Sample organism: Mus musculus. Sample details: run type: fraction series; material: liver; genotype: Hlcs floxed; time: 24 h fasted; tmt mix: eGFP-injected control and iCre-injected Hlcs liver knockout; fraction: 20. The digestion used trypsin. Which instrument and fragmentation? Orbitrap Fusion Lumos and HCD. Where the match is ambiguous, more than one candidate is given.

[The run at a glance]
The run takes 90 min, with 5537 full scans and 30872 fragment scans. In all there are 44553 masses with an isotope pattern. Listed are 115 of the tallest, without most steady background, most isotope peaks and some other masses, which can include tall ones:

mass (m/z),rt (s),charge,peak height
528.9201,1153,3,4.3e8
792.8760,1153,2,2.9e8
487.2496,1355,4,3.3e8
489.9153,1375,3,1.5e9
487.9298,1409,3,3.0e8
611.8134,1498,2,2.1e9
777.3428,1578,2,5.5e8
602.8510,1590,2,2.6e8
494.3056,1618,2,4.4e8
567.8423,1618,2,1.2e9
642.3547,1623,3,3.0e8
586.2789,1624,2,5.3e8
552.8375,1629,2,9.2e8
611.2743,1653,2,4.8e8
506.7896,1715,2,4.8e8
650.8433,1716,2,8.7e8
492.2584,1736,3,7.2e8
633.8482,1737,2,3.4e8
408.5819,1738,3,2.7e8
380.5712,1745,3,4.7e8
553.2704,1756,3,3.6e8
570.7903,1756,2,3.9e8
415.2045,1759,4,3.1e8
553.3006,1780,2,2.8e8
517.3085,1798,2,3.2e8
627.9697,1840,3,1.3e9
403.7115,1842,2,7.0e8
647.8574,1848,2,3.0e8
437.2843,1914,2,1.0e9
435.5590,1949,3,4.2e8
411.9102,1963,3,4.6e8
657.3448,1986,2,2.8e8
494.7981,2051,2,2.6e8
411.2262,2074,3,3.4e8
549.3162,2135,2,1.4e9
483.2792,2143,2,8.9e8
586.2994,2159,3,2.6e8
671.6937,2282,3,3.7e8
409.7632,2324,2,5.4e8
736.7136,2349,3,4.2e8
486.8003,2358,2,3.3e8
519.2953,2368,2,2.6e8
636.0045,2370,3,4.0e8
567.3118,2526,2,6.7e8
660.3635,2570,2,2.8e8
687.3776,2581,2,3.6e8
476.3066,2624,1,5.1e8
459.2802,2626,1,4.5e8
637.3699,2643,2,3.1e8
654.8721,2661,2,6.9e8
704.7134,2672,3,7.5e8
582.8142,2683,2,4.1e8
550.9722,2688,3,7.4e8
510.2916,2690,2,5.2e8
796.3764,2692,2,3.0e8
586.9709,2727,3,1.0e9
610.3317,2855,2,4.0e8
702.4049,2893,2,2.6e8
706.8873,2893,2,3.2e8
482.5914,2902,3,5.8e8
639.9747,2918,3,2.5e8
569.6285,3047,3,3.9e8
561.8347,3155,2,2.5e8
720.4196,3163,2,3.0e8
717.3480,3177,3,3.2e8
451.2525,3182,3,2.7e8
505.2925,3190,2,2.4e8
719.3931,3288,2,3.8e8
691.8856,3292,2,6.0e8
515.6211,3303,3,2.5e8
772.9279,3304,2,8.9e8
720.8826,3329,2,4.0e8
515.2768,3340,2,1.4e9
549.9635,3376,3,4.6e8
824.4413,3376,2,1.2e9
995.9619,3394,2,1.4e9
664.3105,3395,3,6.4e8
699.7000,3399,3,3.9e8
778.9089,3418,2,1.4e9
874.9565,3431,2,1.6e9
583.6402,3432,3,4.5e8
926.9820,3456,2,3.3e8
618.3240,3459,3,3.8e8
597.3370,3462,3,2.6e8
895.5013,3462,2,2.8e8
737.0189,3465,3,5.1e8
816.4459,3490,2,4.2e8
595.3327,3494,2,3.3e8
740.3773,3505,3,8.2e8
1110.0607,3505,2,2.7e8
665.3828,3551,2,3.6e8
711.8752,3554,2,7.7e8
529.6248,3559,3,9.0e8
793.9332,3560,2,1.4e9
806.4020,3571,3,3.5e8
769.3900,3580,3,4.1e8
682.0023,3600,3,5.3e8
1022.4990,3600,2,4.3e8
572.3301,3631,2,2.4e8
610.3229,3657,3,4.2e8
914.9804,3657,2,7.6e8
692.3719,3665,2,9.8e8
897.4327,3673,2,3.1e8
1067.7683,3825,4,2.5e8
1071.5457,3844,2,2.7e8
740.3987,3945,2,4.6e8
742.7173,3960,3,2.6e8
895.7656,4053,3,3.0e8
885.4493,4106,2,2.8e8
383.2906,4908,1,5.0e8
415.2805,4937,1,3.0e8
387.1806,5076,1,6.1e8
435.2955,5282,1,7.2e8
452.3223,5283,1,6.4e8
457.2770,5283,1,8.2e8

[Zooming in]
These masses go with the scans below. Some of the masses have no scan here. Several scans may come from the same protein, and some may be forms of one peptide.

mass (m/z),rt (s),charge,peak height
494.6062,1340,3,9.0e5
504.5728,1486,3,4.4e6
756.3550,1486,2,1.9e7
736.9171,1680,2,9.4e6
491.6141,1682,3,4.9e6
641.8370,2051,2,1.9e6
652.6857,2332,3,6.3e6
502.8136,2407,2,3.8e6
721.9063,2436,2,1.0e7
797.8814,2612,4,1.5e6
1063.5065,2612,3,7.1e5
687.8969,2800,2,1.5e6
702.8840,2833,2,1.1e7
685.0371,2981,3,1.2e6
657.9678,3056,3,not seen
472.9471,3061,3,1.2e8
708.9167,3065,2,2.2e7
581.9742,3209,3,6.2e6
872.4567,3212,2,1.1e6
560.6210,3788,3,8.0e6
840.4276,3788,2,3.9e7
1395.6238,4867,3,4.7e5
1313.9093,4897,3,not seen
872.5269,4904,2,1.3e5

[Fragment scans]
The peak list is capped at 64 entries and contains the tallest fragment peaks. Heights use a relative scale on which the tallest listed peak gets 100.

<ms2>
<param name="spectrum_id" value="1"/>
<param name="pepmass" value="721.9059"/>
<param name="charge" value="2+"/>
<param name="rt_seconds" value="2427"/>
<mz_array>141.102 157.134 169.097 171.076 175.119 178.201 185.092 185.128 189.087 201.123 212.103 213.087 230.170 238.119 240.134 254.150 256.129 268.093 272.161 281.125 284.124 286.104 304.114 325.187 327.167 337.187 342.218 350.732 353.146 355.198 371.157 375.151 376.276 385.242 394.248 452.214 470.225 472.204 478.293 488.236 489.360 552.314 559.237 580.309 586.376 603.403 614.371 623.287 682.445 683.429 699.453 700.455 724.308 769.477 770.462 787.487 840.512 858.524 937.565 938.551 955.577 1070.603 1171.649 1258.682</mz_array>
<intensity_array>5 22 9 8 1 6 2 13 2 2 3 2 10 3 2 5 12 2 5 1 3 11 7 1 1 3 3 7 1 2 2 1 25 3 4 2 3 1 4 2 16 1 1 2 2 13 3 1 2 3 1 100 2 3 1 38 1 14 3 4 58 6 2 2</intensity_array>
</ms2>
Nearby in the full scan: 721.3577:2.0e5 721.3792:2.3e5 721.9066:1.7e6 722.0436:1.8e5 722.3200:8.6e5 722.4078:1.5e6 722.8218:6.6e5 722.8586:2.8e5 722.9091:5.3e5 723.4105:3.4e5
Fragment annotation:
y1	376.276
y2	489.360
y3	603.403
y4	700.455
y5	787.487
y6	858.524
y7	955.577
y7++	478.293
y8	1070.603
y9	1171.649
y10	1258.682
b2	185.128
b3	272.161
b5	488.236
y3-NH3	586.376
y4-H2O	682.445
y4-NH3	683.429
y5-H2O	769.477
y5-NH3	770.462
y6-H2O	840.512
y7-H2O	937.565
y7-NH3	938.551
b3-H2O	254.150
b4-H2O	355.198
b5-H2O	470.225
a2	157.134
int(PA-CO)	141.102
int(PA)	169.097
int(ST-H2O)	171.076
int(SP)	185.092
int(ST)	189.087
int(LS)	201.123
int(PN)	212.103
int(DP)	213.087
int(PAS-H2O)	238.119
int(PAS)	256.129
int(DPA)	284.124
int(STD-H2O)	286.104
int(STD)	304.114
int(PNL)	325.187
int(DPAS)	371.157
int(PASPNL)	580.309
whole tag	230.170
Best candidate: ALSTDPASPNLK[+229.1629]
Assignment confidence: very strong
Alternatives: none
Protein: Talin-1 (Tln1, P26039)

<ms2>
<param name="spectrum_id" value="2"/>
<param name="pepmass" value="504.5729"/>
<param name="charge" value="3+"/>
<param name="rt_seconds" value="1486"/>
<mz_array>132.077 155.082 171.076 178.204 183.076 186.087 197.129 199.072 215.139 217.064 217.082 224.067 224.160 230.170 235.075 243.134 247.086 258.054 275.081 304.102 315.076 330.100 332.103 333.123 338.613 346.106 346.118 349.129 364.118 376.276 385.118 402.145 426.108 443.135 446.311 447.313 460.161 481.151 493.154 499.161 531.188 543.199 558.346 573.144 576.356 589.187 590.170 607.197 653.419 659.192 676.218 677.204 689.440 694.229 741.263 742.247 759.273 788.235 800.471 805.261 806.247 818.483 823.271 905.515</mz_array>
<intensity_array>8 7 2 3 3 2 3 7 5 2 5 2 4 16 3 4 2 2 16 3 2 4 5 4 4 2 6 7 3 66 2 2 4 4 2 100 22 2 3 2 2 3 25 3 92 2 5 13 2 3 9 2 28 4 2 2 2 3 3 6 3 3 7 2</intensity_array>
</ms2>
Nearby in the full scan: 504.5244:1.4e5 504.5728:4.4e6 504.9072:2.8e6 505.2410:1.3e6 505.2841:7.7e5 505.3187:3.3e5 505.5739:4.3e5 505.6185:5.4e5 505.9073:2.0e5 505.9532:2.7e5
Fragment annotation:
y1	376.276
y2	447.313
y2++	224.160
y3	576.356
y4	689.440
y5	818.483
y6	905.515
b2	275.081
b3	332.103
b4	460.161
b5	607.197
b6	694.229
b7	823.271
y3-H2O	558.346
y5-H2O	800.471
b2-NH3	258.054
b3-NH3	315.076
b4-NH3	443.135
b5-CH4SO	543.199
b5-H2O	589.187
b5-NH3	590.170
b6-H2O	676.218
b6-NH3	677.204
b7-CH4SO	759.273
b7-H2O	805.261
b7-NH3	806.247
a2	247.086
int(GQ)	186.087
int(SE-H2O)	199.072
int(EI-CO)	215.139
int(M[+15.9949]S-H2O)	217.064
int(SE)	217.082
int(M[+15.9949]S)	235.075
int(EI)	243.134
int(GQM[+15.9949])	333.123
int(M[+15.9949]SE-H2O)	346.106
int(C[+57.0215]GQ)	346.118
int(M[+15.9949]SE)	364.118
int(C[+57.0215]GQM[+15.9949])	493.154
whole tag	230.170
Best candidate: NC[+57.0215]GQM[+15.9949]SEIEAK[+229.1629]
Assignment confidence: very strong
Alternatives: none
Protein: Talin-1 (Tln1, P26039)

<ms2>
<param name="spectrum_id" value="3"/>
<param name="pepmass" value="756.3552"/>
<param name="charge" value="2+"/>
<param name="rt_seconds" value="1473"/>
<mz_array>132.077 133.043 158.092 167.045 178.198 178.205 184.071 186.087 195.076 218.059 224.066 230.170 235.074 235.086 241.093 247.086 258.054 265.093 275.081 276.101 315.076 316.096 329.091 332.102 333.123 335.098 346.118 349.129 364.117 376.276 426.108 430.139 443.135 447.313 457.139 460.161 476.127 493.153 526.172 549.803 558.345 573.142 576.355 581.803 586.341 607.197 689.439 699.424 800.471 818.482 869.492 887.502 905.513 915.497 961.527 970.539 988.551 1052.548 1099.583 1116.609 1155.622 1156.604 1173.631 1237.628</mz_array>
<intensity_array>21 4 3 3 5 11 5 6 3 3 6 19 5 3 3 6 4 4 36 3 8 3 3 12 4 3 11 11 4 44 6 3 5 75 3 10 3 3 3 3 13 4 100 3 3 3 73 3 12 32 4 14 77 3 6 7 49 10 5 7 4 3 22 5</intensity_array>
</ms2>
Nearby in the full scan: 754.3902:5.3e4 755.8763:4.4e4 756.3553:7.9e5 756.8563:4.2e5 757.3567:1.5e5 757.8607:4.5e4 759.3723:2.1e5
The same neutral mass as scan 2, in a different charge state and at about the same time. Recurring here: that scan's b4, b5, y1, y2, y3, y4, y5 and y6.
Fragment annotation:
y1	376.276
y2	447.313
y3	576.355
y4	689.439
y5	818.482
y6	905.513
y7	1052.548
y9	1237.628
b2	275.081
b3	332.102
b4	460.161
b5	607.197
y3-H2O	558.345
y5-H2O	800.471
y6-H2O	887.502
y7-CH4SO	988.551
y8-CH4SO	1116.609
y8-H2O++	581.803
y9-CH4SO	1173.631
b2-NH3	258.054
b3-NH3	315.076
b4-NH3	443.135
a2	247.086
int(GQ-CO)	158.092
int(GQ)	186.087
int(C[+57.0215]G)	218.059
int(M[+15.9949]S)	235.074
int(QM[+15.9949])	276.101
int(GQM[+15.9949])	333.123
int(C[+57.0215]GQ)	346.118
int(M[+15.9949]SE)	364.117
int(C[+57.0215]GQM[+15.9949])	493.153
C(cam) immonium	133.043
whole tag	230.170
Best candidate: NC[+57.0215]GQM[+15.9949]SEIEAK[+229.1629]
Assignment confidence: very strong
Alternatives: none
Protein: Talin-1 (Tln1, P26039)

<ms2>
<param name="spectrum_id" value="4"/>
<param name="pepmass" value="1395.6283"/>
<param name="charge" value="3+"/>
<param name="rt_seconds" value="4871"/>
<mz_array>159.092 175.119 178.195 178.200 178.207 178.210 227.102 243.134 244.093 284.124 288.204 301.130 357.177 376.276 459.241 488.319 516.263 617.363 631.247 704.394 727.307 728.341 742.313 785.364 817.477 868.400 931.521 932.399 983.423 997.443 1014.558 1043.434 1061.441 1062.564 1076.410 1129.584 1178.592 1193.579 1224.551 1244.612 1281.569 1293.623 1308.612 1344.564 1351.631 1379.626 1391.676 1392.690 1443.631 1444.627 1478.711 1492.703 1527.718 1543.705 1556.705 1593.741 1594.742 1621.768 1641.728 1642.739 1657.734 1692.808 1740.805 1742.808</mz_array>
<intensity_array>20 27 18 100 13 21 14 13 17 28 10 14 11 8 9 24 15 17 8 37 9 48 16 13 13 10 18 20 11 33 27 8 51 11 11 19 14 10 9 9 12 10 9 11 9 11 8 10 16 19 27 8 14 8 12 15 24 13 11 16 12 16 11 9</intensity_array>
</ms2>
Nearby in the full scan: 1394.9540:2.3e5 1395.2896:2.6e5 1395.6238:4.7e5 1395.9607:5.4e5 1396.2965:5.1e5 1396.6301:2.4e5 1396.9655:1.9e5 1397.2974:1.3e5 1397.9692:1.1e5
Fragment annotation:
y1	175.119
y2	288.204
y4	488.319
y5	617.363
y6	704.394
y7	817.477
y8	931.521
y10	1193.579
y11	1308.612
y14	1657.734
b2	459.241
b3	516.263
b5	728.341
b6	785.364
b7	932.399
b8	1061.441
b11	1344.564
b12	1443.631
b13	1556.705
y9-CH4SO	1014.558
y10-CH4SO	1129.584
y11-CH4SO	1244.612
y12-CH4SO	1391.676
y13-CH4SO	1478.711
y14-CH4SO	1593.741
y15-CH4SO	1692.808
b7-CH4SO	868.400
b8-CH4SO	997.443
b8-H2O	1043.434
b12-CH4SO	1379.626
b13-CH4SO	1492.703
int(PEG)	284.124
int(NEI)	357.177
W immonium	159.092
y12-CH4SO isotope	1392.690
b12 isotope	1444.627
y14-CH4SO isotope	1594.742
Best candidate: [+229.1629]-DNGPDGM[+15.9949]EPEGVIESNWNEIVDSFDDM[+15.9949]NLSESLLR
Assignment confidence: very strong
Alternatives: none
Protein: Eukaryotic initiation factor 4A-I (Eif4a1, P60843)

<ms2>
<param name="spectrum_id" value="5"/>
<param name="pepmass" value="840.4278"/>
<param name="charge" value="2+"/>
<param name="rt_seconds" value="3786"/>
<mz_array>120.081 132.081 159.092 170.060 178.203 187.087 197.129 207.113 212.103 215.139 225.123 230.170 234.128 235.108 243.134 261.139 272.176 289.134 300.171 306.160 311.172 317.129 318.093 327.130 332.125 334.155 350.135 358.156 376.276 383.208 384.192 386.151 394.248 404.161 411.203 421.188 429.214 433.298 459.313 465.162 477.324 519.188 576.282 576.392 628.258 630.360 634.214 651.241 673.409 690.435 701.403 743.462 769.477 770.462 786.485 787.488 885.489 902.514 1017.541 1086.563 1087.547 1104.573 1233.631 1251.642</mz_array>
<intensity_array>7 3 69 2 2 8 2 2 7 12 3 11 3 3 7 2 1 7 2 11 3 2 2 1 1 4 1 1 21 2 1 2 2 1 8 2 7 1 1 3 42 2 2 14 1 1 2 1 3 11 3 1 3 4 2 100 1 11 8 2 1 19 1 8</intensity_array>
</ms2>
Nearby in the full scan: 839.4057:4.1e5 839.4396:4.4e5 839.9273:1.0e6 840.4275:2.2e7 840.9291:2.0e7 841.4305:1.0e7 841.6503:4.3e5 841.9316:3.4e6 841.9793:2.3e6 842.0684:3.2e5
Fragment annotation:
y1	376.276
y2	477.324
y3	576.392
y4	690.435
y5	787.488
y6	902.514
y7	1017.541
y8	1104.573
y9	1251.642
b2	243.134
b3	429.214
b4	576.282
y2-H2O	459.313
y4-NH3	673.409
y5-H2O	769.477
y5-NH3	770.462
y6-NH3	885.489
y8-H2O	1086.563
y8-NH3	1087.547
y9-H2O	1233.631
b2-H2O	225.123
b3-H2O	411.203
a2	215.139
int(FS-CO)	207.113
int(PN)	212.103
int(FS)	235.108
int(LW-CO)	272.176
int(LW)	300.171
int(WF-CO)	306.160
int(PNV)	311.172
int(SDD)	318.093
int(DPN)	327.130
int(FSD-H2O)	332.125
int(WF)	334.155
int(FSD)	350.135
int(WFS)	421.188
int(FSDD)	465.162
F immonium	120.081
W immonium	159.092
whole tag	230.170
Best candidate: ELWFSDDPNVTK[+229.1629]
Assignment confidence: very strong
Alternatives: none
Protein: Apoptosis-inducing factor 1, mitochondrial (Aifm1, Q9Z0X1)

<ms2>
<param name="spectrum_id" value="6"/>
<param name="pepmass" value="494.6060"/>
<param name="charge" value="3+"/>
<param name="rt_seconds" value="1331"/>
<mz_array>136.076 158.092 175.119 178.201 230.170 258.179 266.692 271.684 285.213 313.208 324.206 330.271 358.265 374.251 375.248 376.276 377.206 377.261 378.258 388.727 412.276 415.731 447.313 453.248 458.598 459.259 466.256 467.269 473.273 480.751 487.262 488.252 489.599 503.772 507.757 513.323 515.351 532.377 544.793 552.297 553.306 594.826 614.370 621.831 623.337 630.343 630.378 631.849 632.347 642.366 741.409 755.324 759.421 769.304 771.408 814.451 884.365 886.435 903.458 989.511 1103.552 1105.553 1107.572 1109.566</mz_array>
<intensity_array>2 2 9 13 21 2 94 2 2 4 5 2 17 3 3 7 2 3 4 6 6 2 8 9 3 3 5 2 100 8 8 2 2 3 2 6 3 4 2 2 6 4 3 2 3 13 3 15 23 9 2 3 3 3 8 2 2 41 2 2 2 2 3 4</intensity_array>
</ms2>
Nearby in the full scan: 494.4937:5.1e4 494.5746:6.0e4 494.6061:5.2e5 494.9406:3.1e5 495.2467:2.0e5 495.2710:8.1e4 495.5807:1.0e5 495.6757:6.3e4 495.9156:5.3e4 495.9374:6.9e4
Fragment annotation:
y1	175.119
y2	532.377
y2++	266.692
y3++	324.206
y4++	388.727
y5++	453.248
y6++	503.772
y7++	553.306
b1	377.206
y1-NH3	158.092
y2-NH3	515.351
y2-NH3++	258.179
y3-NH3	630.378
y4-NH3	759.421
y6-NH3	989.511
y7-NH3++	544.793
b2-CH4SO	412.276
b3-CH4SO	513.323
b4-CH4SO	642.366
b5-CH4SO	771.408
b6-CH4SO	886.435
p-CH4SO+++	473.273
p++	741.409
whole tag	230.170
Best candidate: [+229.1629]-M[+15.9949]VTEEDK[+229.1629]R
Assignment confidence: very strong
Alternatives: none
Protein: Eukaryotic initiation factor 4A-I (Eif4a1, P60843)

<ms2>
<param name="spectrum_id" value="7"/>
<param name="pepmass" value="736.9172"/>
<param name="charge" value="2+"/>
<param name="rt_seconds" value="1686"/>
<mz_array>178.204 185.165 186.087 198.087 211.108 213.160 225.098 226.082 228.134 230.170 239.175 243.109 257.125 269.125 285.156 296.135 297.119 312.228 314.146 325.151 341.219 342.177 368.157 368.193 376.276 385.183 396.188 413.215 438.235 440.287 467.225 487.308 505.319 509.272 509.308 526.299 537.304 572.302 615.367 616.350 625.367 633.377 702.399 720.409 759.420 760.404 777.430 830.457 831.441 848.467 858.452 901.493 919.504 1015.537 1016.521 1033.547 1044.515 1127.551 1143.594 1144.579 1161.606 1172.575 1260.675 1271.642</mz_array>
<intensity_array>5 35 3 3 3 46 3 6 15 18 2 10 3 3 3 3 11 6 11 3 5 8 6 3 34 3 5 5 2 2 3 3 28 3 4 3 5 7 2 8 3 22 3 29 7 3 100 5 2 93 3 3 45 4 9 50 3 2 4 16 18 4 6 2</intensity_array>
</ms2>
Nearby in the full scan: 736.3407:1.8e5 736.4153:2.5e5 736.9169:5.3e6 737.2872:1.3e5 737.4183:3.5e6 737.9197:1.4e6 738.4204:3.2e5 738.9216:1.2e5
Fragment annotation:
y1	376.276
y2	505.319
y3	633.377
y4	720.409
y5	777.430
y6	848.467
y7	919.504
y8	1033.547
y9	1161.606
y10	1260.675
b2	213.160
b3	312.228
b4	440.287
b6	625.367
y2-H2O	487.308
y3-H2O	615.367
y3-NH3	616.350
y4-H2O	702.399
y5-H2O	759.420
y5-NH3	760.404
y6-H2O	830.457
y6-NH3	831.441
y7-H2O	901.493
y8-H2O	1015.537
y8-NH3	1016.521
y9-H2O	1143.594
y9-NH3	1144.579
y9-H2O++	572.302
b5-NH3	537.304
a2	185.165
int(NA)	186.087
int(VQ)	228.134
int(QN)	243.109
int(NAA)	257.125
int(QNA)	314.146
int(LVQ)	341.219
int(VQN)	342.177
int(QNAA)	385.183
int(VQNA)	413.215
whole tag	230.170
Best candidate: VLVQNAAGSQEK[+229.1629]
Assignment confidence: very strong
Alternatives: none
Protein: Talin-1 (Tln1, P26039)

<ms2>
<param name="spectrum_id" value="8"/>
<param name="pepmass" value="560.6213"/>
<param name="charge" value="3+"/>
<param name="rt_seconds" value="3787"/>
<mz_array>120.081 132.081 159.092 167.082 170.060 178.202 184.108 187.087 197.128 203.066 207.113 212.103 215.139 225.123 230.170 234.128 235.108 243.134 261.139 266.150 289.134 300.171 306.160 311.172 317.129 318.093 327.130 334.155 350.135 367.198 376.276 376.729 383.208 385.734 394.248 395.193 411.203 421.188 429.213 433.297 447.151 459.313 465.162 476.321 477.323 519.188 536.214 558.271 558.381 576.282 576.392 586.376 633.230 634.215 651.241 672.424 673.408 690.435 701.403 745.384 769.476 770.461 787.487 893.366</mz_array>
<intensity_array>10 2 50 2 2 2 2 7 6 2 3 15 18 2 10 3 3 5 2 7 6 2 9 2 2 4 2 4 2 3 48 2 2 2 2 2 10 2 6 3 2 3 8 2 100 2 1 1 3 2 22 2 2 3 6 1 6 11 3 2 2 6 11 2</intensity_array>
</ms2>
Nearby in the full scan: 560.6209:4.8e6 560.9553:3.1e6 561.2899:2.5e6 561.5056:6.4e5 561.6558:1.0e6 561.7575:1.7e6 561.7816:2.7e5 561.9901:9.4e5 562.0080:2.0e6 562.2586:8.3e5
The same neutral mass as scan 5, in a different charge state and at about the same time. The peaks in common include scan 5's b2, b3, b4, y1, y2, y3, y4 and y5.
Fragment annotation:
y1	376.276
y2	477.323
y3	576.392
y4	690.435
y5	787.487
y5++	394.248
b2	243.134
b3	429.213
b4	576.282
b7	893.366
y2-H2O	459.313
y3-H2O	558.381
y4-H2O	672.424
y4-NH3	673.408
y5-H2O	769.476
y5-NH3	770.461
y5-NH3++	385.734
b2-H2O	225.123
b3-H2O	411.203
b4-H2O	558.271
a2	215.139
int(PN-CO)	184.108
int(SD)	203.066
int(FS-CO)	207.113
int(PN)	212.103
int(FS)	235.108
int(LW)	300.171
int(WF-CO)	306.160
int(PNV)	311.172
int(SDD)	318.093
int(DPN)	327.130
int(WF)	334.155
int(FSD)	350.135
int(WFS)	421.188
int(FSDD)	465.162
int(WFSD)	536.214
F immonium	120.081
W immonium	159.092
whole tag	230.170
Best candidate: ELWFSDDPNVTK[+229.1629]
Assignment confidence: very strong
Alternatives: none
Protein: Apoptosis-inducing factor 1, mitochondrial (Aifm1, Q9Z0X1)

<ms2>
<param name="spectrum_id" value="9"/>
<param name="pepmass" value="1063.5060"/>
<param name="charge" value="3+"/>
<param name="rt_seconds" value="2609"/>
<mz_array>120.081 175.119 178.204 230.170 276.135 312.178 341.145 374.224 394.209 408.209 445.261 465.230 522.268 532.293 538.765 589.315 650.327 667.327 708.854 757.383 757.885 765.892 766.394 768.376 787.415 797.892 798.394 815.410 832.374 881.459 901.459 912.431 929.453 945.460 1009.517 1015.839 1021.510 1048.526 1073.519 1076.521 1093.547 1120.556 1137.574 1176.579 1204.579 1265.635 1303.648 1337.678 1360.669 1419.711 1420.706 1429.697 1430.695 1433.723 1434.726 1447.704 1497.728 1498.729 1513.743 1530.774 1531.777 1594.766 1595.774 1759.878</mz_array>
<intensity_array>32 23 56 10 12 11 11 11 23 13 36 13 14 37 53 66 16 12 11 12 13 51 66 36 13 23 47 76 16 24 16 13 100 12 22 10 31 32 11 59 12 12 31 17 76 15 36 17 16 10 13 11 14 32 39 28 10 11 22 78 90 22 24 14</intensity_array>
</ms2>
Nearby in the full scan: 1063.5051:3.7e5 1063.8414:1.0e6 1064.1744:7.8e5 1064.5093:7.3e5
Fragment annotation:
y1	175.119
y2	312.178
y7	832.374
y8	945.460
y9	1073.519
y13	1497.728
y14++	797.892
b2	374.224
b3	445.261
b4	532.293
b5	589.315
b7	815.410
b8	929.453
b9	1076.521
b10	1204.579
b11	1303.648
b12	1360.669
b13	1447.704
y6-CH4SO	667.327
y7-CH4SO	768.376
y8-CH4SO	881.459
y9-CH4SO	1009.517
y10-CH4SO	1137.574
y11-CH4SO	1265.635
y13-CH4SO	1433.723
y14-CH4SO	1530.774
y14-CH4SO++	765.892
b8-NH3	912.431
b13-H2O	1429.697
a7	787.415
a8	901.459
a9	1048.526
a10	1176.579
a13	1419.711
p++	1594.766
int(FQ)	276.135
int(PEN)	341.145
int(PPAQ)	394.209
int(PPAQQ)	522.268
int(PPAQQQ)	650.327
F immonium	120.081
whole tag	230.170
y14-CH4SO++ isotope	766.394
a13 isotope	1420.706
b13-H2O isotope	1430.695
y13-CH4SO isotope	1434.726
y13 isotope	1498.729
y14-CH4SO isotope	1531.777
Best candidate: [+229.1629]-SGASGPENFQVGSM[+15.9949]PPAQQQITSGQM[+15.9949]HR
Assignment confidence: very strong
Alternatives: none
Protein: Talin-1 (Tln1, P26039)

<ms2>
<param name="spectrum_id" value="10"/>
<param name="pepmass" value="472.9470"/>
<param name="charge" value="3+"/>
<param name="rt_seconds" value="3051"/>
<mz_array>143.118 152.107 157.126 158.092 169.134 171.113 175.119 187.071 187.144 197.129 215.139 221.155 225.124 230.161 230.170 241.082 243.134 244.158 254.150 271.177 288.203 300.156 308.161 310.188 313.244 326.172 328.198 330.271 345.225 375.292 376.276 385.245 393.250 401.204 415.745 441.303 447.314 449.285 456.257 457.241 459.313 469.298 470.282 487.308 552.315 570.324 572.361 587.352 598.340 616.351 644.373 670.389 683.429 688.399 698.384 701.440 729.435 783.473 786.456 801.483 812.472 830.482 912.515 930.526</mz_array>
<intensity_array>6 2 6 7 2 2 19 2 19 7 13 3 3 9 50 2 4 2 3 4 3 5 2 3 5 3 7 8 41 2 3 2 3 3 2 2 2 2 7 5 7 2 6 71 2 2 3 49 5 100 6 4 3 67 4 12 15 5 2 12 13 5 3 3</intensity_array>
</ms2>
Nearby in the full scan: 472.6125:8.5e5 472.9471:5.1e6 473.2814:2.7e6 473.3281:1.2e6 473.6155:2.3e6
Fragment annotation:
y1	175.119
y2	288.203
y3	345.225
y5	587.352
y6	688.399
y7	801.483
y8	930.526
b2	487.308
b2++	244.158
b3	616.351
b4	729.435
b5	830.482
b5++	415.745
y1-NH3	158.092
y2-NH3	271.177
y3-NH3	328.198
y4-H2O	456.257
y4-NH3	457.241
y5-NH3	570.324
y6-H2O	670.389
y7-H2O	783.473
y8-H2O	912.515
b2-H2O	469.298
b2-NH3	470.282
b3-H2O	598.340
b5-H2O	812.472
a1	330.271
a2	459.313
a4	701.440
int(GI-CO)	143.118
int(GI)	171.113
int(EG)	187.071
int(LT-CO)	187.144
int(LT-H2O)	197.129
int(LT)	215.139
int(EL-H2O)	225.124
int(EL)	243.134
int(LEG)	300.156
int(TLEG)	401.204
whole tag	230.170
Best candidate: K[+229.1629]EELTLEGIR
Assignment confidence: strong
Alternatives: [+229.1629]-KEELTLEGIR, very weak
Protein: Eukaryotic initiation factor 4A-I (Eif4a1, P60843)

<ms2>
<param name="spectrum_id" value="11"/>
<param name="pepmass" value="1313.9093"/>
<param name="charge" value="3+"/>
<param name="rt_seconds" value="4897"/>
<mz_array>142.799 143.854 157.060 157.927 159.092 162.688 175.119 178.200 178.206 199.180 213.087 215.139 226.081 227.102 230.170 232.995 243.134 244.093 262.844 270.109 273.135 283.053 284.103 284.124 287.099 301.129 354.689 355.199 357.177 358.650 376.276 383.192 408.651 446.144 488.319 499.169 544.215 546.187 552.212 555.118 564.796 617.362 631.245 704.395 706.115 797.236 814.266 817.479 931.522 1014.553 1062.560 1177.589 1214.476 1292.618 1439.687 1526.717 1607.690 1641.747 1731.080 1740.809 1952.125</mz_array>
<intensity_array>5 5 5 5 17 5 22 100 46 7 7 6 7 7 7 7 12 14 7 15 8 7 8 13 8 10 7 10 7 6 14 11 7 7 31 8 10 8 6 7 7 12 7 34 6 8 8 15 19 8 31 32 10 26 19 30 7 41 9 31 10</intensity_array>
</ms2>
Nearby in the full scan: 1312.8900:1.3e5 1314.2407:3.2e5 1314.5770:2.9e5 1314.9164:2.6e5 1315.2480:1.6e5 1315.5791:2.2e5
Compared with scan 4, the neutral mass is about 245.16 Da lighter. Shared peaks include scan 4's y1, y4, y5, y6, y7 and y8.
Fragment annotation:
y1	175.119
y4	488.319
y5	617.362
y6	704.395
y7	817.479
y8	931.522
y9	1062.560
y10	1177.589
y11	1292.618
y12	1439.687
y13	1526.717
y14	1641.747
y15	1740.809
b3	287.099
b8-H2O	814.266
int(PD)	213.087
int(IE-CO)	215.139
int(NE-H2O)	226.081
int(EP)	227.102
int(IE)	243.134
int(NE)	244.093
int(GPD)	270.109
int(NW-CO)	273.135
int(PEG)	284.124
int(NW)	301.129
int(NEI)	357.177
int(PEGV)	383.192
int(NWNE)	544.215
int(PDGM[+15.9949]E)	546.187
W immonium	159.092
Best candidate: DNGPDGM[+15.9949]EPEGVIESNWNEIVDSFDDMNLSESLLR
Assignment confidence: strong
Alternatives: none
Protein: Eukaryotic initiation factor 4A-I (Eif4a1, P60843)

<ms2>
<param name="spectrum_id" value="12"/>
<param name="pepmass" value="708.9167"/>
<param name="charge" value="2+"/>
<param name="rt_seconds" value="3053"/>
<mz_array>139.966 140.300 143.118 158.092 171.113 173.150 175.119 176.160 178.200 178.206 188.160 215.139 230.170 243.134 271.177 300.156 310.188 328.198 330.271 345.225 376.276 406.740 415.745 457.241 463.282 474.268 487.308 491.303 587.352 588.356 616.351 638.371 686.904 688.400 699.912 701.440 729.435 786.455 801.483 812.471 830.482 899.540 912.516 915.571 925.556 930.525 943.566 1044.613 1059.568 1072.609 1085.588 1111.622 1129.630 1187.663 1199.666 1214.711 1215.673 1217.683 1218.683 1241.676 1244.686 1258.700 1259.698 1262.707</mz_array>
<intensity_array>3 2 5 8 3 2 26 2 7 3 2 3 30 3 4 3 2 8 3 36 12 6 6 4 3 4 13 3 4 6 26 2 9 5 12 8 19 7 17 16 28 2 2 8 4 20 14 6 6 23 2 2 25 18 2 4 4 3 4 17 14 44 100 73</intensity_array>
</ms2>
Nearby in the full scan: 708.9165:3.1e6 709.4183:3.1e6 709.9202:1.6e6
The same neutral mass as scan 10, at another charge and at about the same time. A modification may sit on another residue here, which would move the fragments between the two sites. Shared peaks include scan 10's b5, b5++, y1, y3, y5, y6, y7 and y8.
Fragment annotation:
y1	175.119
y3	345.225
y4	474.268
y5	587.352
y6	688.400
y7	801.483
y8	930.525
y9	1059.568
b2	487.308
b3	616.351
b4	729.435
b5	830.482
b5++	415.745
b6	943.566
b7	1072.609
b8	1129.630
y1-NH3	158.092
y2-NH3	271.177
y3-NH3	328.198
y4-NH3	457.241
y8-H2O	912.516
b5-H2O	812.471
b5-H2O++	406.740
b6-H2O	925.556
b6-H2O++	463.282
b8-H2O	1111.622
a1	330.271
a3	588.356
a4	701.440
a6	915.571
a7	1044.613
p-H2O++	699.912
int(GI-CO)	143.118
int(GI)	171.113
int(LT)	215.139
int(EL)	243.134
int(LEG)	300.156
whole tag	230.170
Best candidate: [+229.1629]-KEELTLEGIR
Assignment confidence: weak
Alternatives: K[+229.1629]EELTLEGIR, weak
Protein: Eukaryotic initiation factor 4A-I (Eif4a1, P60843)

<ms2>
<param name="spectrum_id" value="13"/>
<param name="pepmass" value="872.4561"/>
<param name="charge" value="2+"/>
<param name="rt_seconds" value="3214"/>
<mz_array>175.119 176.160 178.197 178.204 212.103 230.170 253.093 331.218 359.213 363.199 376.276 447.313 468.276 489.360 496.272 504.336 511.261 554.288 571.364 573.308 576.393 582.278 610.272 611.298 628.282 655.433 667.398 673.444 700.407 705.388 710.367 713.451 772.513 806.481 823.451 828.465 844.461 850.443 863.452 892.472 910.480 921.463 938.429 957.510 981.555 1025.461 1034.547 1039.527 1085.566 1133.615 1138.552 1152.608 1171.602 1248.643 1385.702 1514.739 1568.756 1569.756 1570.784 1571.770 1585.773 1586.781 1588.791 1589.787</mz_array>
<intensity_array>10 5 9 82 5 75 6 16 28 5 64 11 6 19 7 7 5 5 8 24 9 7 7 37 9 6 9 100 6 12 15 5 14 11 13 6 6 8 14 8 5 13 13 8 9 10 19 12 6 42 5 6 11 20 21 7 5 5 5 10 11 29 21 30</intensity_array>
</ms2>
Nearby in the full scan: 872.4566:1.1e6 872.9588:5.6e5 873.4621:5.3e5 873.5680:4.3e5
Fragment annotation:
y1	175.119
y3	363.199
y6	705.388
y8	921.463
y9	1034.547
y10	1133.615
y11	1248.643
y12	1385.702
b1	359.213
b2	496.272
b3	611.298
b4	710.367
b5	823.451
b6	910.480
b7	1039.527
b8	1152.608
b6-H2O	892.472
b7-H2O++	511.261
a1	331.218
a2	468.276
p-H2O++	863.452
whole tag	230.170
Best candidate: [+229.1629]-EHDVLSELQTSTR
Assignment confidence: very strong
Alternatives: none
Protein: Protein mono-ADP-ribosyltransferase PARP9 (Parp9, Q8CAS9)

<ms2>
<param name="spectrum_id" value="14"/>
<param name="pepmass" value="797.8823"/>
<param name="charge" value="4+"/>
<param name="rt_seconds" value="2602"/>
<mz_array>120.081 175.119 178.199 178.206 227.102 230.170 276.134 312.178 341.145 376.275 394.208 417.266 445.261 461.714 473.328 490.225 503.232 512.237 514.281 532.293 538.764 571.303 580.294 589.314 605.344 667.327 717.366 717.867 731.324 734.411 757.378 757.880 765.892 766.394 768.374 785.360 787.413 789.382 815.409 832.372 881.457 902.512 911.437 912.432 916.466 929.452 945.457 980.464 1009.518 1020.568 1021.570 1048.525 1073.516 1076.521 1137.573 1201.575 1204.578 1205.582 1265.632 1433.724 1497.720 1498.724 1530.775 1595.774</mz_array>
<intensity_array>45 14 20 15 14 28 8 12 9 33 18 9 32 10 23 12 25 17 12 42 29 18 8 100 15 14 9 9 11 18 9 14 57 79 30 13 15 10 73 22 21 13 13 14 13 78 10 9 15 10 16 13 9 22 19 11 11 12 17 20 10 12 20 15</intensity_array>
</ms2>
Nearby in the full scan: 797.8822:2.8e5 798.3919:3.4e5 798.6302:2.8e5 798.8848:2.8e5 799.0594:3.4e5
Same neutral mass as scan 9, at another charge and at about the same time. Recurring here: scan 9's b9, b10, y1, y2, y7, y8, y9 and y13.
Fragment annotation:
y1	175.119
y2	312.178
y6	731.324
y7	832.372
y8	945.457
y9	1073.516
y10	1201.575
y13	1497.720
b3	445.261
b4	532.293
b5	589.314
b7	815.409
b8	929.452
b9	1076.521
b10	1204.578
y5-CH4SO	580.294
y6-CH4SO	667.327
y7-CH4SO	768.374
y8-CH4SO	881.457
y9-CH4SO	1009.518
y10-CH4SO	1137.573
y11-CH4SO	1265.632
y13-CH4SO	1433.724
y14-CH4SO	1530.775
y14-NH3++	789.382
b4-H2O	514.281
b5-H2O	571.303
b8-H2O	911.437
b8-NH3	912.432
a3	417.266
a7	787.413
a9	1048.525
int(PE)	227.102
int(FQ)	276.134
int(PEN)	341.145
int(PPAQ)	394.208
F immonium	120.081
whole tag	230.170
b10 isotope	1205.582
y13 isotope	1498.724
Best candidate: [+229.1629]-SGASGPENFQVGSM[+15.9949]PPAQQQITSGQM[+15.9949]HR
Assignment confidence: very strong
Alternatives: none
Protein: Talin-1 (Tln1, P26039)

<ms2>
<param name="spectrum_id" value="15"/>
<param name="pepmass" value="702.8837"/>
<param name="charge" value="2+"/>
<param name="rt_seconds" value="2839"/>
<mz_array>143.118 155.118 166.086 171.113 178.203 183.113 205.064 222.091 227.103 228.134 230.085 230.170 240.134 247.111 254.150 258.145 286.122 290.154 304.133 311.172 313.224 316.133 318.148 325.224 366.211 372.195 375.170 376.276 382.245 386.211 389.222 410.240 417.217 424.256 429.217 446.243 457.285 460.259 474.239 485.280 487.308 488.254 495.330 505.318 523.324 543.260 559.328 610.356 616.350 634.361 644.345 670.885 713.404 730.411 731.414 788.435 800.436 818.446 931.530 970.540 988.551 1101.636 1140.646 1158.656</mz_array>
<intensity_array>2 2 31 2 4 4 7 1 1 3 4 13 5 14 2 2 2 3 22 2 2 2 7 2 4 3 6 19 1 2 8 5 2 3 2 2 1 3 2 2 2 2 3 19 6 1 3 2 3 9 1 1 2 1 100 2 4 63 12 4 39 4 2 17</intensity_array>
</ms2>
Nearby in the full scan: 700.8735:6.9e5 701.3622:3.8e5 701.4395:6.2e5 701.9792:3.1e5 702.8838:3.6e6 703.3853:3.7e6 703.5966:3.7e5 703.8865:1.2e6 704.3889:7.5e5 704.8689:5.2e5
Fragment annotation:
y1	376.276
y2	505.318
y3	634.361
y4	731.414
y5	818.446
y6	931.530
y7	988.551
y8	1101.636
y9	1158.656
b2	247.111
b3	304.133
b4	417.217
b5	474.239
y2-H2O	487.308
y3-H2O	616.350
y4-H2O	713.404
y5-H2O	800.436
y7-H2O	970.540
y9-H2O	1140.646
y10-H2O++	644.345
b2-CH4SO	183.113
b3-CH4SO	240.134
b3-H2O	286.122
b5-CH4SO	410.240
b6-CH4SO	523.324
b7-CH4SO	610.356
a4	389.222
a5	446.243
p-CH4SO++	670.885
int(GL-CO)	143.118
int(GL)	171.113
int(M[+15.9949]G)	205.064
int(PE)	227.103
int(GLG)	228.134
int(GLS)	258.145
int(M[+15.9949]GL)	318.148
int(M[+15.9949]GLG)	375.170
whole tag	230.170
Best candidate: VM[+15.9949]GLGLSPEEK[+229.1629]
Assignment confidence: very strong
Alternatives: none
Protein: Apoptosis-inducing factor 1, mitochondrial (Aifm1, Q9Z0X1)

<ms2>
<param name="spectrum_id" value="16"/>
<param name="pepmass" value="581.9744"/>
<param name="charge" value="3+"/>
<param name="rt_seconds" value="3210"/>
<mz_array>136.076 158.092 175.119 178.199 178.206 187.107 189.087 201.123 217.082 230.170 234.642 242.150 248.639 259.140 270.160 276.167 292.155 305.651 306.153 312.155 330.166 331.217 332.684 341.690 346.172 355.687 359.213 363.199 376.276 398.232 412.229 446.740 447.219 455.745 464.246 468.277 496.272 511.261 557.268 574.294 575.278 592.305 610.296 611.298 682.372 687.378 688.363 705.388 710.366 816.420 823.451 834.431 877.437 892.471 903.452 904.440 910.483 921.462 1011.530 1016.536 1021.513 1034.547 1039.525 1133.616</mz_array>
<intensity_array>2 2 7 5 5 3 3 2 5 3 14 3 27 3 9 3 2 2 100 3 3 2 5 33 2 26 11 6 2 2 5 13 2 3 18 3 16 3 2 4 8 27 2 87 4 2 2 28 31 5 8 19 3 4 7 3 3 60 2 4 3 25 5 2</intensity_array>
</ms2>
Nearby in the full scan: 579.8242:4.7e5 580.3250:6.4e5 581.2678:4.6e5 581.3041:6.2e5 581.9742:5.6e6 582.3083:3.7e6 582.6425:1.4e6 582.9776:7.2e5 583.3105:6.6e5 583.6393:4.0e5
The same neutral mass as scan 13, at another charge and at about the same time. Shared peaks include scan 13's b6, b7, y1, y3, y6, y8, y9 and y10.
Fragment annotation:
y1	175.119
y2	276.167
y3	363.199
y4	464.246
y5	592.305
y6	705.388
y7	834.431
y8	921.462
y9	1034.547
y10	1133.616
b1	359.213
b2	496.272
b2++	248.639
b3	611.298
b3++	306.153
b4	710.366
b4++	355.687
b5	823.451
b5++	412.229
b6	910.483
b6++	455.745
b7	1039.525
y1-NH3	158.092
y2-NH3	259.140
y3-NH3	346.172
y4-NH3	447.219
y5-H2O	574.294
y5-NH3	575.278
y6-H2O	687.378
y6-NH3	688.363
y7-H2O	816.420
y8-H2O	903.452
y8-NH3	904.440
y9-H2O	1016.536
b6-H2O	892.471
b6-H2O++	446.740
b7-H2O	1021.513
b7-H2O++	511.261
a1	331.217
a2	468.277
a4	682.372
a7	1011.530
int(TS)	189.087
int(LS)	201.123
int(SE)	217.082
int(LQ)	242.150
int(LSE-H2O)	312.155
int(LSE)	330.166
whole tag	230.170
Best candidate: [+229.1629]-EHDVLSELQTSTR
Assignment confidence: very strong
Alternatives: none
Protein: Protein mono-ADP-ribosyltransferase PARP9 (Parp9, Q8CAS9)

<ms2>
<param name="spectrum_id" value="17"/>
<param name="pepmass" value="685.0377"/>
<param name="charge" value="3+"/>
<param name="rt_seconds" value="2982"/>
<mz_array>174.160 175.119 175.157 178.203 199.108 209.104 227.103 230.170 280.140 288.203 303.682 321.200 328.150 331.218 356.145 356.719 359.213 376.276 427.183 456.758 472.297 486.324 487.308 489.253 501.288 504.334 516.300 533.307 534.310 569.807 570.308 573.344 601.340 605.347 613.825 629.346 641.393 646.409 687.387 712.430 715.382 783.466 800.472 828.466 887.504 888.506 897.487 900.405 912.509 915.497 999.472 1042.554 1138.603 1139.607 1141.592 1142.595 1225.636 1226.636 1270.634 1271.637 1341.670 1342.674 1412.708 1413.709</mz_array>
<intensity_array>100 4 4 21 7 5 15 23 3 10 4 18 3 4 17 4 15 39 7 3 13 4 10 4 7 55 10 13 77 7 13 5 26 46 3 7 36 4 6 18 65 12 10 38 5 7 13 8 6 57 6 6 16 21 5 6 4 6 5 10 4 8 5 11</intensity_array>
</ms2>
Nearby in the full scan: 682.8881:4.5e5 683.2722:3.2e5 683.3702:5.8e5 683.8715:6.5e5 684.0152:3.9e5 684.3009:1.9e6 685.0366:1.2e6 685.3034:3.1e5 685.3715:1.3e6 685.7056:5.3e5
Fragment annotation:
y1	376.276
y2	504.334
y3	641.393
y3++	321.200
y4	712.430
y4++	356.719
y5	783.466
y6	912.509
y6++	456.758
y8	1138.603
y8++	569.807
y9	1225.636
b1	359.213
b2	472.297
b3	601.340
b4	715.382
b5	828.466
b6	915.497
b8	1141.592
b9	1270.634
b10	1341.670
b11	1412.708
y2-H2O	486.324
y2-NH3	487.308
b6-H2O	897.487
a1	331.218
a3	573.344
a4	687.387
a5	800.472
a6	887.504
int(PE-CO)	199.108
int(AH)	209.104
int(PE)	227.103
int(AAH)	280.140
int(PEE)	356.145
int(PEEA)	427.183
whole tag	230.170
y8 isotope	1139.607
b8 isotope	1142.595
Best candidate: [+229.1629]-ELENLSPEEAAHQK[+229.1629]
Assignment confidence: very strong
Alternatives: none
Protein: Hepatocyte nuclear factor 1-alpha (Hnf1a, P22361)

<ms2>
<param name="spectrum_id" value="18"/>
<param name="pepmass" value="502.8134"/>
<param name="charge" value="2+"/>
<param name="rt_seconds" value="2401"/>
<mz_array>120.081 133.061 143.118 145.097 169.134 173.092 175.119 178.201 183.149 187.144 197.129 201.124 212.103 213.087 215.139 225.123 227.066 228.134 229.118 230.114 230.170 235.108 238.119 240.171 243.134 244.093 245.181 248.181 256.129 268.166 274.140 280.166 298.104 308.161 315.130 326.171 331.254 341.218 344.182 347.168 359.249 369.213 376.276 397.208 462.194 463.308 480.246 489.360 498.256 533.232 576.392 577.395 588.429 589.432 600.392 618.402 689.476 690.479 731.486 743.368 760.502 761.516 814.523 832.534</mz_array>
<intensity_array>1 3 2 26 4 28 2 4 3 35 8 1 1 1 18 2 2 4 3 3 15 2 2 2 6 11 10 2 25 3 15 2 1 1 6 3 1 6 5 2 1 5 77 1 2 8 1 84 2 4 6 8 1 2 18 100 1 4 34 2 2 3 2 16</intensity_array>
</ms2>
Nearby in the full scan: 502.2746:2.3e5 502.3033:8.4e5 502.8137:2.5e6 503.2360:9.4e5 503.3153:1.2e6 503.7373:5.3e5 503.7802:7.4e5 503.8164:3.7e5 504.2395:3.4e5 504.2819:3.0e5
Fragment annotation:
y1	376.276
y2	489.360
y3	618.402
y4	731.486
y5	832.534
b2	173.092
b3	274.140
y1-NH3	359.249
y3-H2O	600.392
y5-H2O	814.523
b3-H2O	256.129
b4-H2O	369.213
b5-H2O	498.256
a2	145.097
int(TL-CO)	187.144
int(TL-H2O)	197.129
int(TL)	215.139
int(LE-H2O)	225.123
int(LE)	243.134
int(TLE-H2O)	326.171
int(TLE)	344.182
whole tag	230.170
Best candidate: TATLEIK[+229.1629]
Assignment confidence: very strong
Alternatives: none
Protein: Protein mono-ADP-ribosyltransferase PARP9 (Parp9, Q8CAS9)

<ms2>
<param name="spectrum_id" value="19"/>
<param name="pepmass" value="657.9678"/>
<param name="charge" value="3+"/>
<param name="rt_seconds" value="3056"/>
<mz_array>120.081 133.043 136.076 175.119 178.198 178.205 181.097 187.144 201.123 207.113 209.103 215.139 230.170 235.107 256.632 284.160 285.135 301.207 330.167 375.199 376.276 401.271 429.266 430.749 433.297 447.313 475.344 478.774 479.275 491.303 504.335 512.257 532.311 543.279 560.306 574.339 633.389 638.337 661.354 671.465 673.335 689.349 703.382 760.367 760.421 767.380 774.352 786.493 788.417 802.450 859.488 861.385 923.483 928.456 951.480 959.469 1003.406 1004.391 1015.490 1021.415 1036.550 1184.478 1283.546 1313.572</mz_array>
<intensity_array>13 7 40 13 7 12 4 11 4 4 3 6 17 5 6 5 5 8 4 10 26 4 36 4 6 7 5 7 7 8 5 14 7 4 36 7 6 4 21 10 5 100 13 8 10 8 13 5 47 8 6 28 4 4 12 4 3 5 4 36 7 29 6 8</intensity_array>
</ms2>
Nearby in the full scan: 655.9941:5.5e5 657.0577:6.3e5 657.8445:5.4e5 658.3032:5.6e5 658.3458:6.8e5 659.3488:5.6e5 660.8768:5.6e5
Fragment annotation:
y1	175.119
y3	375.199
y4	512.257
y4++	256.632
y5++	330.167
y6	774.352
y7	861.385
y8	1021.415
y9	1184.478
y10	1283.546
b1	301.207
b2	429.266
b3	560.306
b4	689.349
b5	788.417
b6	951.480
b9	1313.572
y8-H2O	1003.406
y8-NH3	1004.391
b3-NH3	543.279
a2	401.271
a3	532.311
a4	661.354
a5	760.421
a6	923.483
int(HA)	209.103
int(FH)	285.135
F immonium	120.081
C(cam) immonium	133.043
Y immonium	136.076
whole tag	230.170
Best candidate: [+229.1629]-AQMEVYC[+57.0215]SDFHAER
Assignment confidence: very strong
Alternatives: none
Protein: Optineurin (Optn, Q8K3K8)

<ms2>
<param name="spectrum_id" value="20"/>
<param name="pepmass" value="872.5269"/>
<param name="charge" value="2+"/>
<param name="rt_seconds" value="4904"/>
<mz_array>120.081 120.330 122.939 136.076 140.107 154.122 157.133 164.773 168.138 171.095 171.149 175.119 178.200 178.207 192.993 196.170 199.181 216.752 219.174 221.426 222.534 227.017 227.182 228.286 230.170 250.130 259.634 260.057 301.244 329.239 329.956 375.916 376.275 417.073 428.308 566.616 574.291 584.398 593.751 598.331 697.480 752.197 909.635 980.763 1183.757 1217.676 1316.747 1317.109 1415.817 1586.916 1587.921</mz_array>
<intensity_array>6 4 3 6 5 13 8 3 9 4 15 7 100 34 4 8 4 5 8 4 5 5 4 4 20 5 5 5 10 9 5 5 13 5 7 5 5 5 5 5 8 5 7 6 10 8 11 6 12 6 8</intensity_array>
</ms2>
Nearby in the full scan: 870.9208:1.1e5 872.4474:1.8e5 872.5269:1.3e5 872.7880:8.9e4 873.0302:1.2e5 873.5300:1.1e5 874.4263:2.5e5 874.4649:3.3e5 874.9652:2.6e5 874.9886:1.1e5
Fragment annotation:
y1	175.119
y10	1217.676
y11	1316.747
y12	1415.817
b1	329.239
b2	428.308
b4	584.398
b5	697.480
b7	909.635
a1	301.244
F immonium	120.081
whole tag	230.170
Best candidate: [+229.1629]-VVVGIVLWNVFNR
Assignment confidence: strong
Alternatives: none
Protein: Apoptosis-inducing factor 1, mitochondrial (Aifm1, Q9Z0X1)

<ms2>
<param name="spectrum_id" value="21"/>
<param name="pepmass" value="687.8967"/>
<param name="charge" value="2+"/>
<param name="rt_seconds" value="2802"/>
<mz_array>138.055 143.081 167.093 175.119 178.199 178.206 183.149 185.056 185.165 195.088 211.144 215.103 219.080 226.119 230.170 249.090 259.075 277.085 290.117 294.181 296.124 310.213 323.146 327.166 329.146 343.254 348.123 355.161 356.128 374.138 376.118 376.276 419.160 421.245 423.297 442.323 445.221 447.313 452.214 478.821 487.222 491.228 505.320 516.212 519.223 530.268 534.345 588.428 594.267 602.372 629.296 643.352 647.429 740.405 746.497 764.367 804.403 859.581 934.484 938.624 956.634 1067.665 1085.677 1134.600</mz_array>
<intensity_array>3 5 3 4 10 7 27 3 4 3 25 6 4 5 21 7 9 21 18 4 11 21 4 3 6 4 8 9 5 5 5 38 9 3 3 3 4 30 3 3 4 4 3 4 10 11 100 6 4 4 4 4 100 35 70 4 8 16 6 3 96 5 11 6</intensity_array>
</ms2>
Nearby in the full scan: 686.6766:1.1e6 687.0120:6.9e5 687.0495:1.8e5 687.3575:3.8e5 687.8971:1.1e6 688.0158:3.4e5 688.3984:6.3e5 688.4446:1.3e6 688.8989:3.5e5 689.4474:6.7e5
Fragment annotation:
y1	376.276
y2	447.313
y3	534.345
y4	647.429
y5	746.497
y6	859.581
y7	956.634
y7++	478.821
y8	1085.677
b2	143.081
b3	290.117
b4	419.160
b5	516.212
b6	629.296
y7-H2O	938.624
y8-H2O	1067.665
b3-CH4SO	226.119
b4-CH4SO	355.161
b5-CH4SO	452.214
int(PI-CO)	183.149
int(PI)	211.144
int(AM[+15.9949])	219.080
int(M[+15.9949]E-CO)	249.090
int(M[+15.9949]E-H2O)	259.075
int(M[+15.9949]E)	277.085
int(PIV)	310.213
int(AM[+15.9949]E)	348.123
int(M[+15.9949]EP-H2O)	356.128
int(M[+15.9949]EP)	374.138
int(PIVI)	423.297
int(M[+15.9949]EPI)	487.222
whole tag	230.170
Best candidate: AAM[+15.9949]EPIVISAK[+229.1629]
Assignment confidence: very strong
Alternatives: none
Protein: Talin-1 (Tln1, P26039)

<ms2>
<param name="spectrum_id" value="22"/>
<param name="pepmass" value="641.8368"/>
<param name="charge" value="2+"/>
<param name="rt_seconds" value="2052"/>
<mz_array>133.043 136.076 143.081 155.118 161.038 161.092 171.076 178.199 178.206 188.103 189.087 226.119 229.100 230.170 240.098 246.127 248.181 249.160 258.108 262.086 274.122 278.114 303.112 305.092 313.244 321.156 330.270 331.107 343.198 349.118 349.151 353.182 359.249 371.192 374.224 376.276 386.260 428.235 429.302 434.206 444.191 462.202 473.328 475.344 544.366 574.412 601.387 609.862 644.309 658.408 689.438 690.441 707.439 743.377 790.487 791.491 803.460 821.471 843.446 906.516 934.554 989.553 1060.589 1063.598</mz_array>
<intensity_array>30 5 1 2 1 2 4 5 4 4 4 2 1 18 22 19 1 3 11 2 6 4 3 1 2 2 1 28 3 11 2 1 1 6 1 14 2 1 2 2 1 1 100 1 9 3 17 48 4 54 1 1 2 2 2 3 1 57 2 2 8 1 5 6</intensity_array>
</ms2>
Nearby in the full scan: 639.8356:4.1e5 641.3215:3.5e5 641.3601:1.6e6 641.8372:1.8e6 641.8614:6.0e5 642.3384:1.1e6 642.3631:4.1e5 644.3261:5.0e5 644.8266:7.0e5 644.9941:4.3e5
Fragment annotation:
y1	376.276
y2	473.328
y3	544.366
y4	601.387
y5	658.408
y6	821.471
y7	934.554
b2	189.087
b3	349.118
b4	462.202
y1-NH3	359.249
b2-H2O	171.076
b3-H2O	331.107
b4-H2O	444.191
a2	161.092
a4	434.206
int(GAP)	226.119
int(C[+57.0215]I-CO)	246.127
int(TC[+57.0215])	262.086
int(C[+57.0215]I)	274.122
int(YGG)	278.114
int(YGGA)	349.151
C(cam) immonium	133.043
Y immonium	136.076
whole tag	230.170
Best candidate: STC[+57.0215]IYGGAPK[+229.1629]
Assignment confidence: very strong
Alternatives: none
Protein: Probable ATP-dependent RNA helicase DDX17 (Ddx17, Q501J6) (or a close relative)

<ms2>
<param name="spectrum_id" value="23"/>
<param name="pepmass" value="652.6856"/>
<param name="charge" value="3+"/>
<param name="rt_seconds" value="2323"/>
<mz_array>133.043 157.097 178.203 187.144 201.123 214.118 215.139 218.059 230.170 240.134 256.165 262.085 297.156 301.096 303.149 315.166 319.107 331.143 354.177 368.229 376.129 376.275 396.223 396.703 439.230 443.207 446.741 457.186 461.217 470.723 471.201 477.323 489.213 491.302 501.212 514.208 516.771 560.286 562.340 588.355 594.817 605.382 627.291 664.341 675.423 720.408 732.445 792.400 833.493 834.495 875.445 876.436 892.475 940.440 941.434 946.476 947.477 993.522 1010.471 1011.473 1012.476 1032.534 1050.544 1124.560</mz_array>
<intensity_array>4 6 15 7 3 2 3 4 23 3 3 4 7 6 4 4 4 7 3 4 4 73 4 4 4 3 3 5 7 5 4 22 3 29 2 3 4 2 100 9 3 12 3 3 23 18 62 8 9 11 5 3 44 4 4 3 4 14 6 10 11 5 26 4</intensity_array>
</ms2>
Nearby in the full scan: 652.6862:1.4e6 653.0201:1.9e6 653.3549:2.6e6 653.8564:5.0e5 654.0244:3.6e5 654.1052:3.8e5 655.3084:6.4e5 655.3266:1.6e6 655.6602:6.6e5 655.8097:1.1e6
Fragment annotation:
y1	376.275
y2	477.323
y3	605.382
y4	720.408
y5	833.493
b2	215.139
b4	439.230
b6	664.341
b7	792.400
b7++	396.703
b9	1010.471
y3-NH3	588.355
b8-H2O++	461.217
b9-CH4SO	946.476
a2	187.144
int(PQQ)	354.177
int(PQQM[+15.9949])	501.212
whole tag	230.170
Best candidate: TLSHPQQM[+15.9949]ALLDQTK[+229.1629]
Assignment confidence: very strong
Alternatives: none
Protein: Talin-1 (Tln1, P26039)

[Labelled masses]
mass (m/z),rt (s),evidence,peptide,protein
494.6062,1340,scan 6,[+229.1629]-M[+15.9949]VTEEDK[+229.1629]R,Eif4a1
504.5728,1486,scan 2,NC[+57.0215]GQM[+15.9949]SEIEAK[+229.1629],Tln1
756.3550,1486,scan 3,NC[+57.0215]GQM[+15.9949]SEIEAK[+229.1629],Tln1
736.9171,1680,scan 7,VLVQNAAGSQEK[+229.1629],Tln1
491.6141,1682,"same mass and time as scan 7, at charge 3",VLVQNAAGSQEK[+229.1629],Tln1
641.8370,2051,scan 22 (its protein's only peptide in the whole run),STC[+57.0215]IYGGAPK[+229.1629],Ddx17 (or a close relative) (rests on one peptide)
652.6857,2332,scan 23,TLSHPQQM[+15.9949]ALLDQTK[+229.1629],Tln1
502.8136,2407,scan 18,TATLEIK[+229.1629],Parp9
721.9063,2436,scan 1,ALSTDPASPNLK[+229.1629],Tln1
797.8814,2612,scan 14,[+229.1629]-SGASGPENFQVGSM[+15.9949]PPAQQQITSGQM[+15.9949]HR,Tln1
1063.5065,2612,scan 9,[+229.1629]-SGASGPENFQVGSM[+15.9949]PPAQQQITSGQM[+15.9949]HR,Tln1
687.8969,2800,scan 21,AAM[+15.9949]EPIVISAK[+229.1629],Tln1
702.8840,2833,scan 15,VM[+15.9949]GLGLSPEEK[+229.1629],Aifm1
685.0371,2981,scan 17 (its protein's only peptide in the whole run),[+229.1629]-ELENLSPEEAAHQK[+229.1629],Hnf1a (rests on one peptide)
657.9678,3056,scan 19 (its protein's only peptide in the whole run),[+229.1629]-AQMEVYC[+57.0215]SDFHAER,Optn (rests on one peptide)
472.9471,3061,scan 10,K[+229.1629]EELTLEGIR (site uncertain),Eif4a1
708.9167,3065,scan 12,[+229.1629]-KEELTLEGIR (site uncertain),Eif4a1
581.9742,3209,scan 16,[+229.1629]-EHDVLSELQTSTR,Parp9
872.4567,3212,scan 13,[+229.1629]-EHDVLSELQTSTR,Parp9
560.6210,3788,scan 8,ELWFSDDPNVTK[+229.1629],Aifm1
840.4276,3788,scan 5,ELWFSDDPNVTK[+229.1629],Aifm1
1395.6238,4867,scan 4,[+229.1629]-DNGPDGM[+15.9949]EPEGVIESNWNEIVDSFDDM[+15.9949]NLSESLLR,Eif4a1
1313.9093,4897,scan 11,DNGPDGM[+15.9949]EPEGVIESNWNEIVDSFDDMNLSESLLR,Eif4a1
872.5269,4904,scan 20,[+229.1629]-VVVGIVLWNVFNR,Aifm1

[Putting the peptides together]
- Scans 1, 2, 3, 7, 9, 14, 21 and 23: 6 peptides of Talin-1 (Tln1, P26039). These scans cover residues 285-295, 455-482, 1321-1332, 1594-1604, 1752-1766 and 2032-2043 of its 2541 residues.
- Scans 4, 6, 10, 11 and 12: 3 peptides of Eukaryotic initiation factor 4A-I (Eif4a1, P60843). These scans cover residues 11-45, 238-247 and 375-382 of its 406 residues.
- Scans 5, 8, 15 and 20: 3 peptides of Apoptosis-inducing factor 1, mitochondrial (Aifm1, Q9Z0X1). These scans cover residues 98-108, 177-188 and 571-583 of its 612 residues.
- Scans 13, 16 and 18: 2 peptides of Protein mono-ADP-ribosyltransferase PARP9 (Parp9, Q8CAS9). These scans cover residues 566-578 and 589-595 of its 866 residues.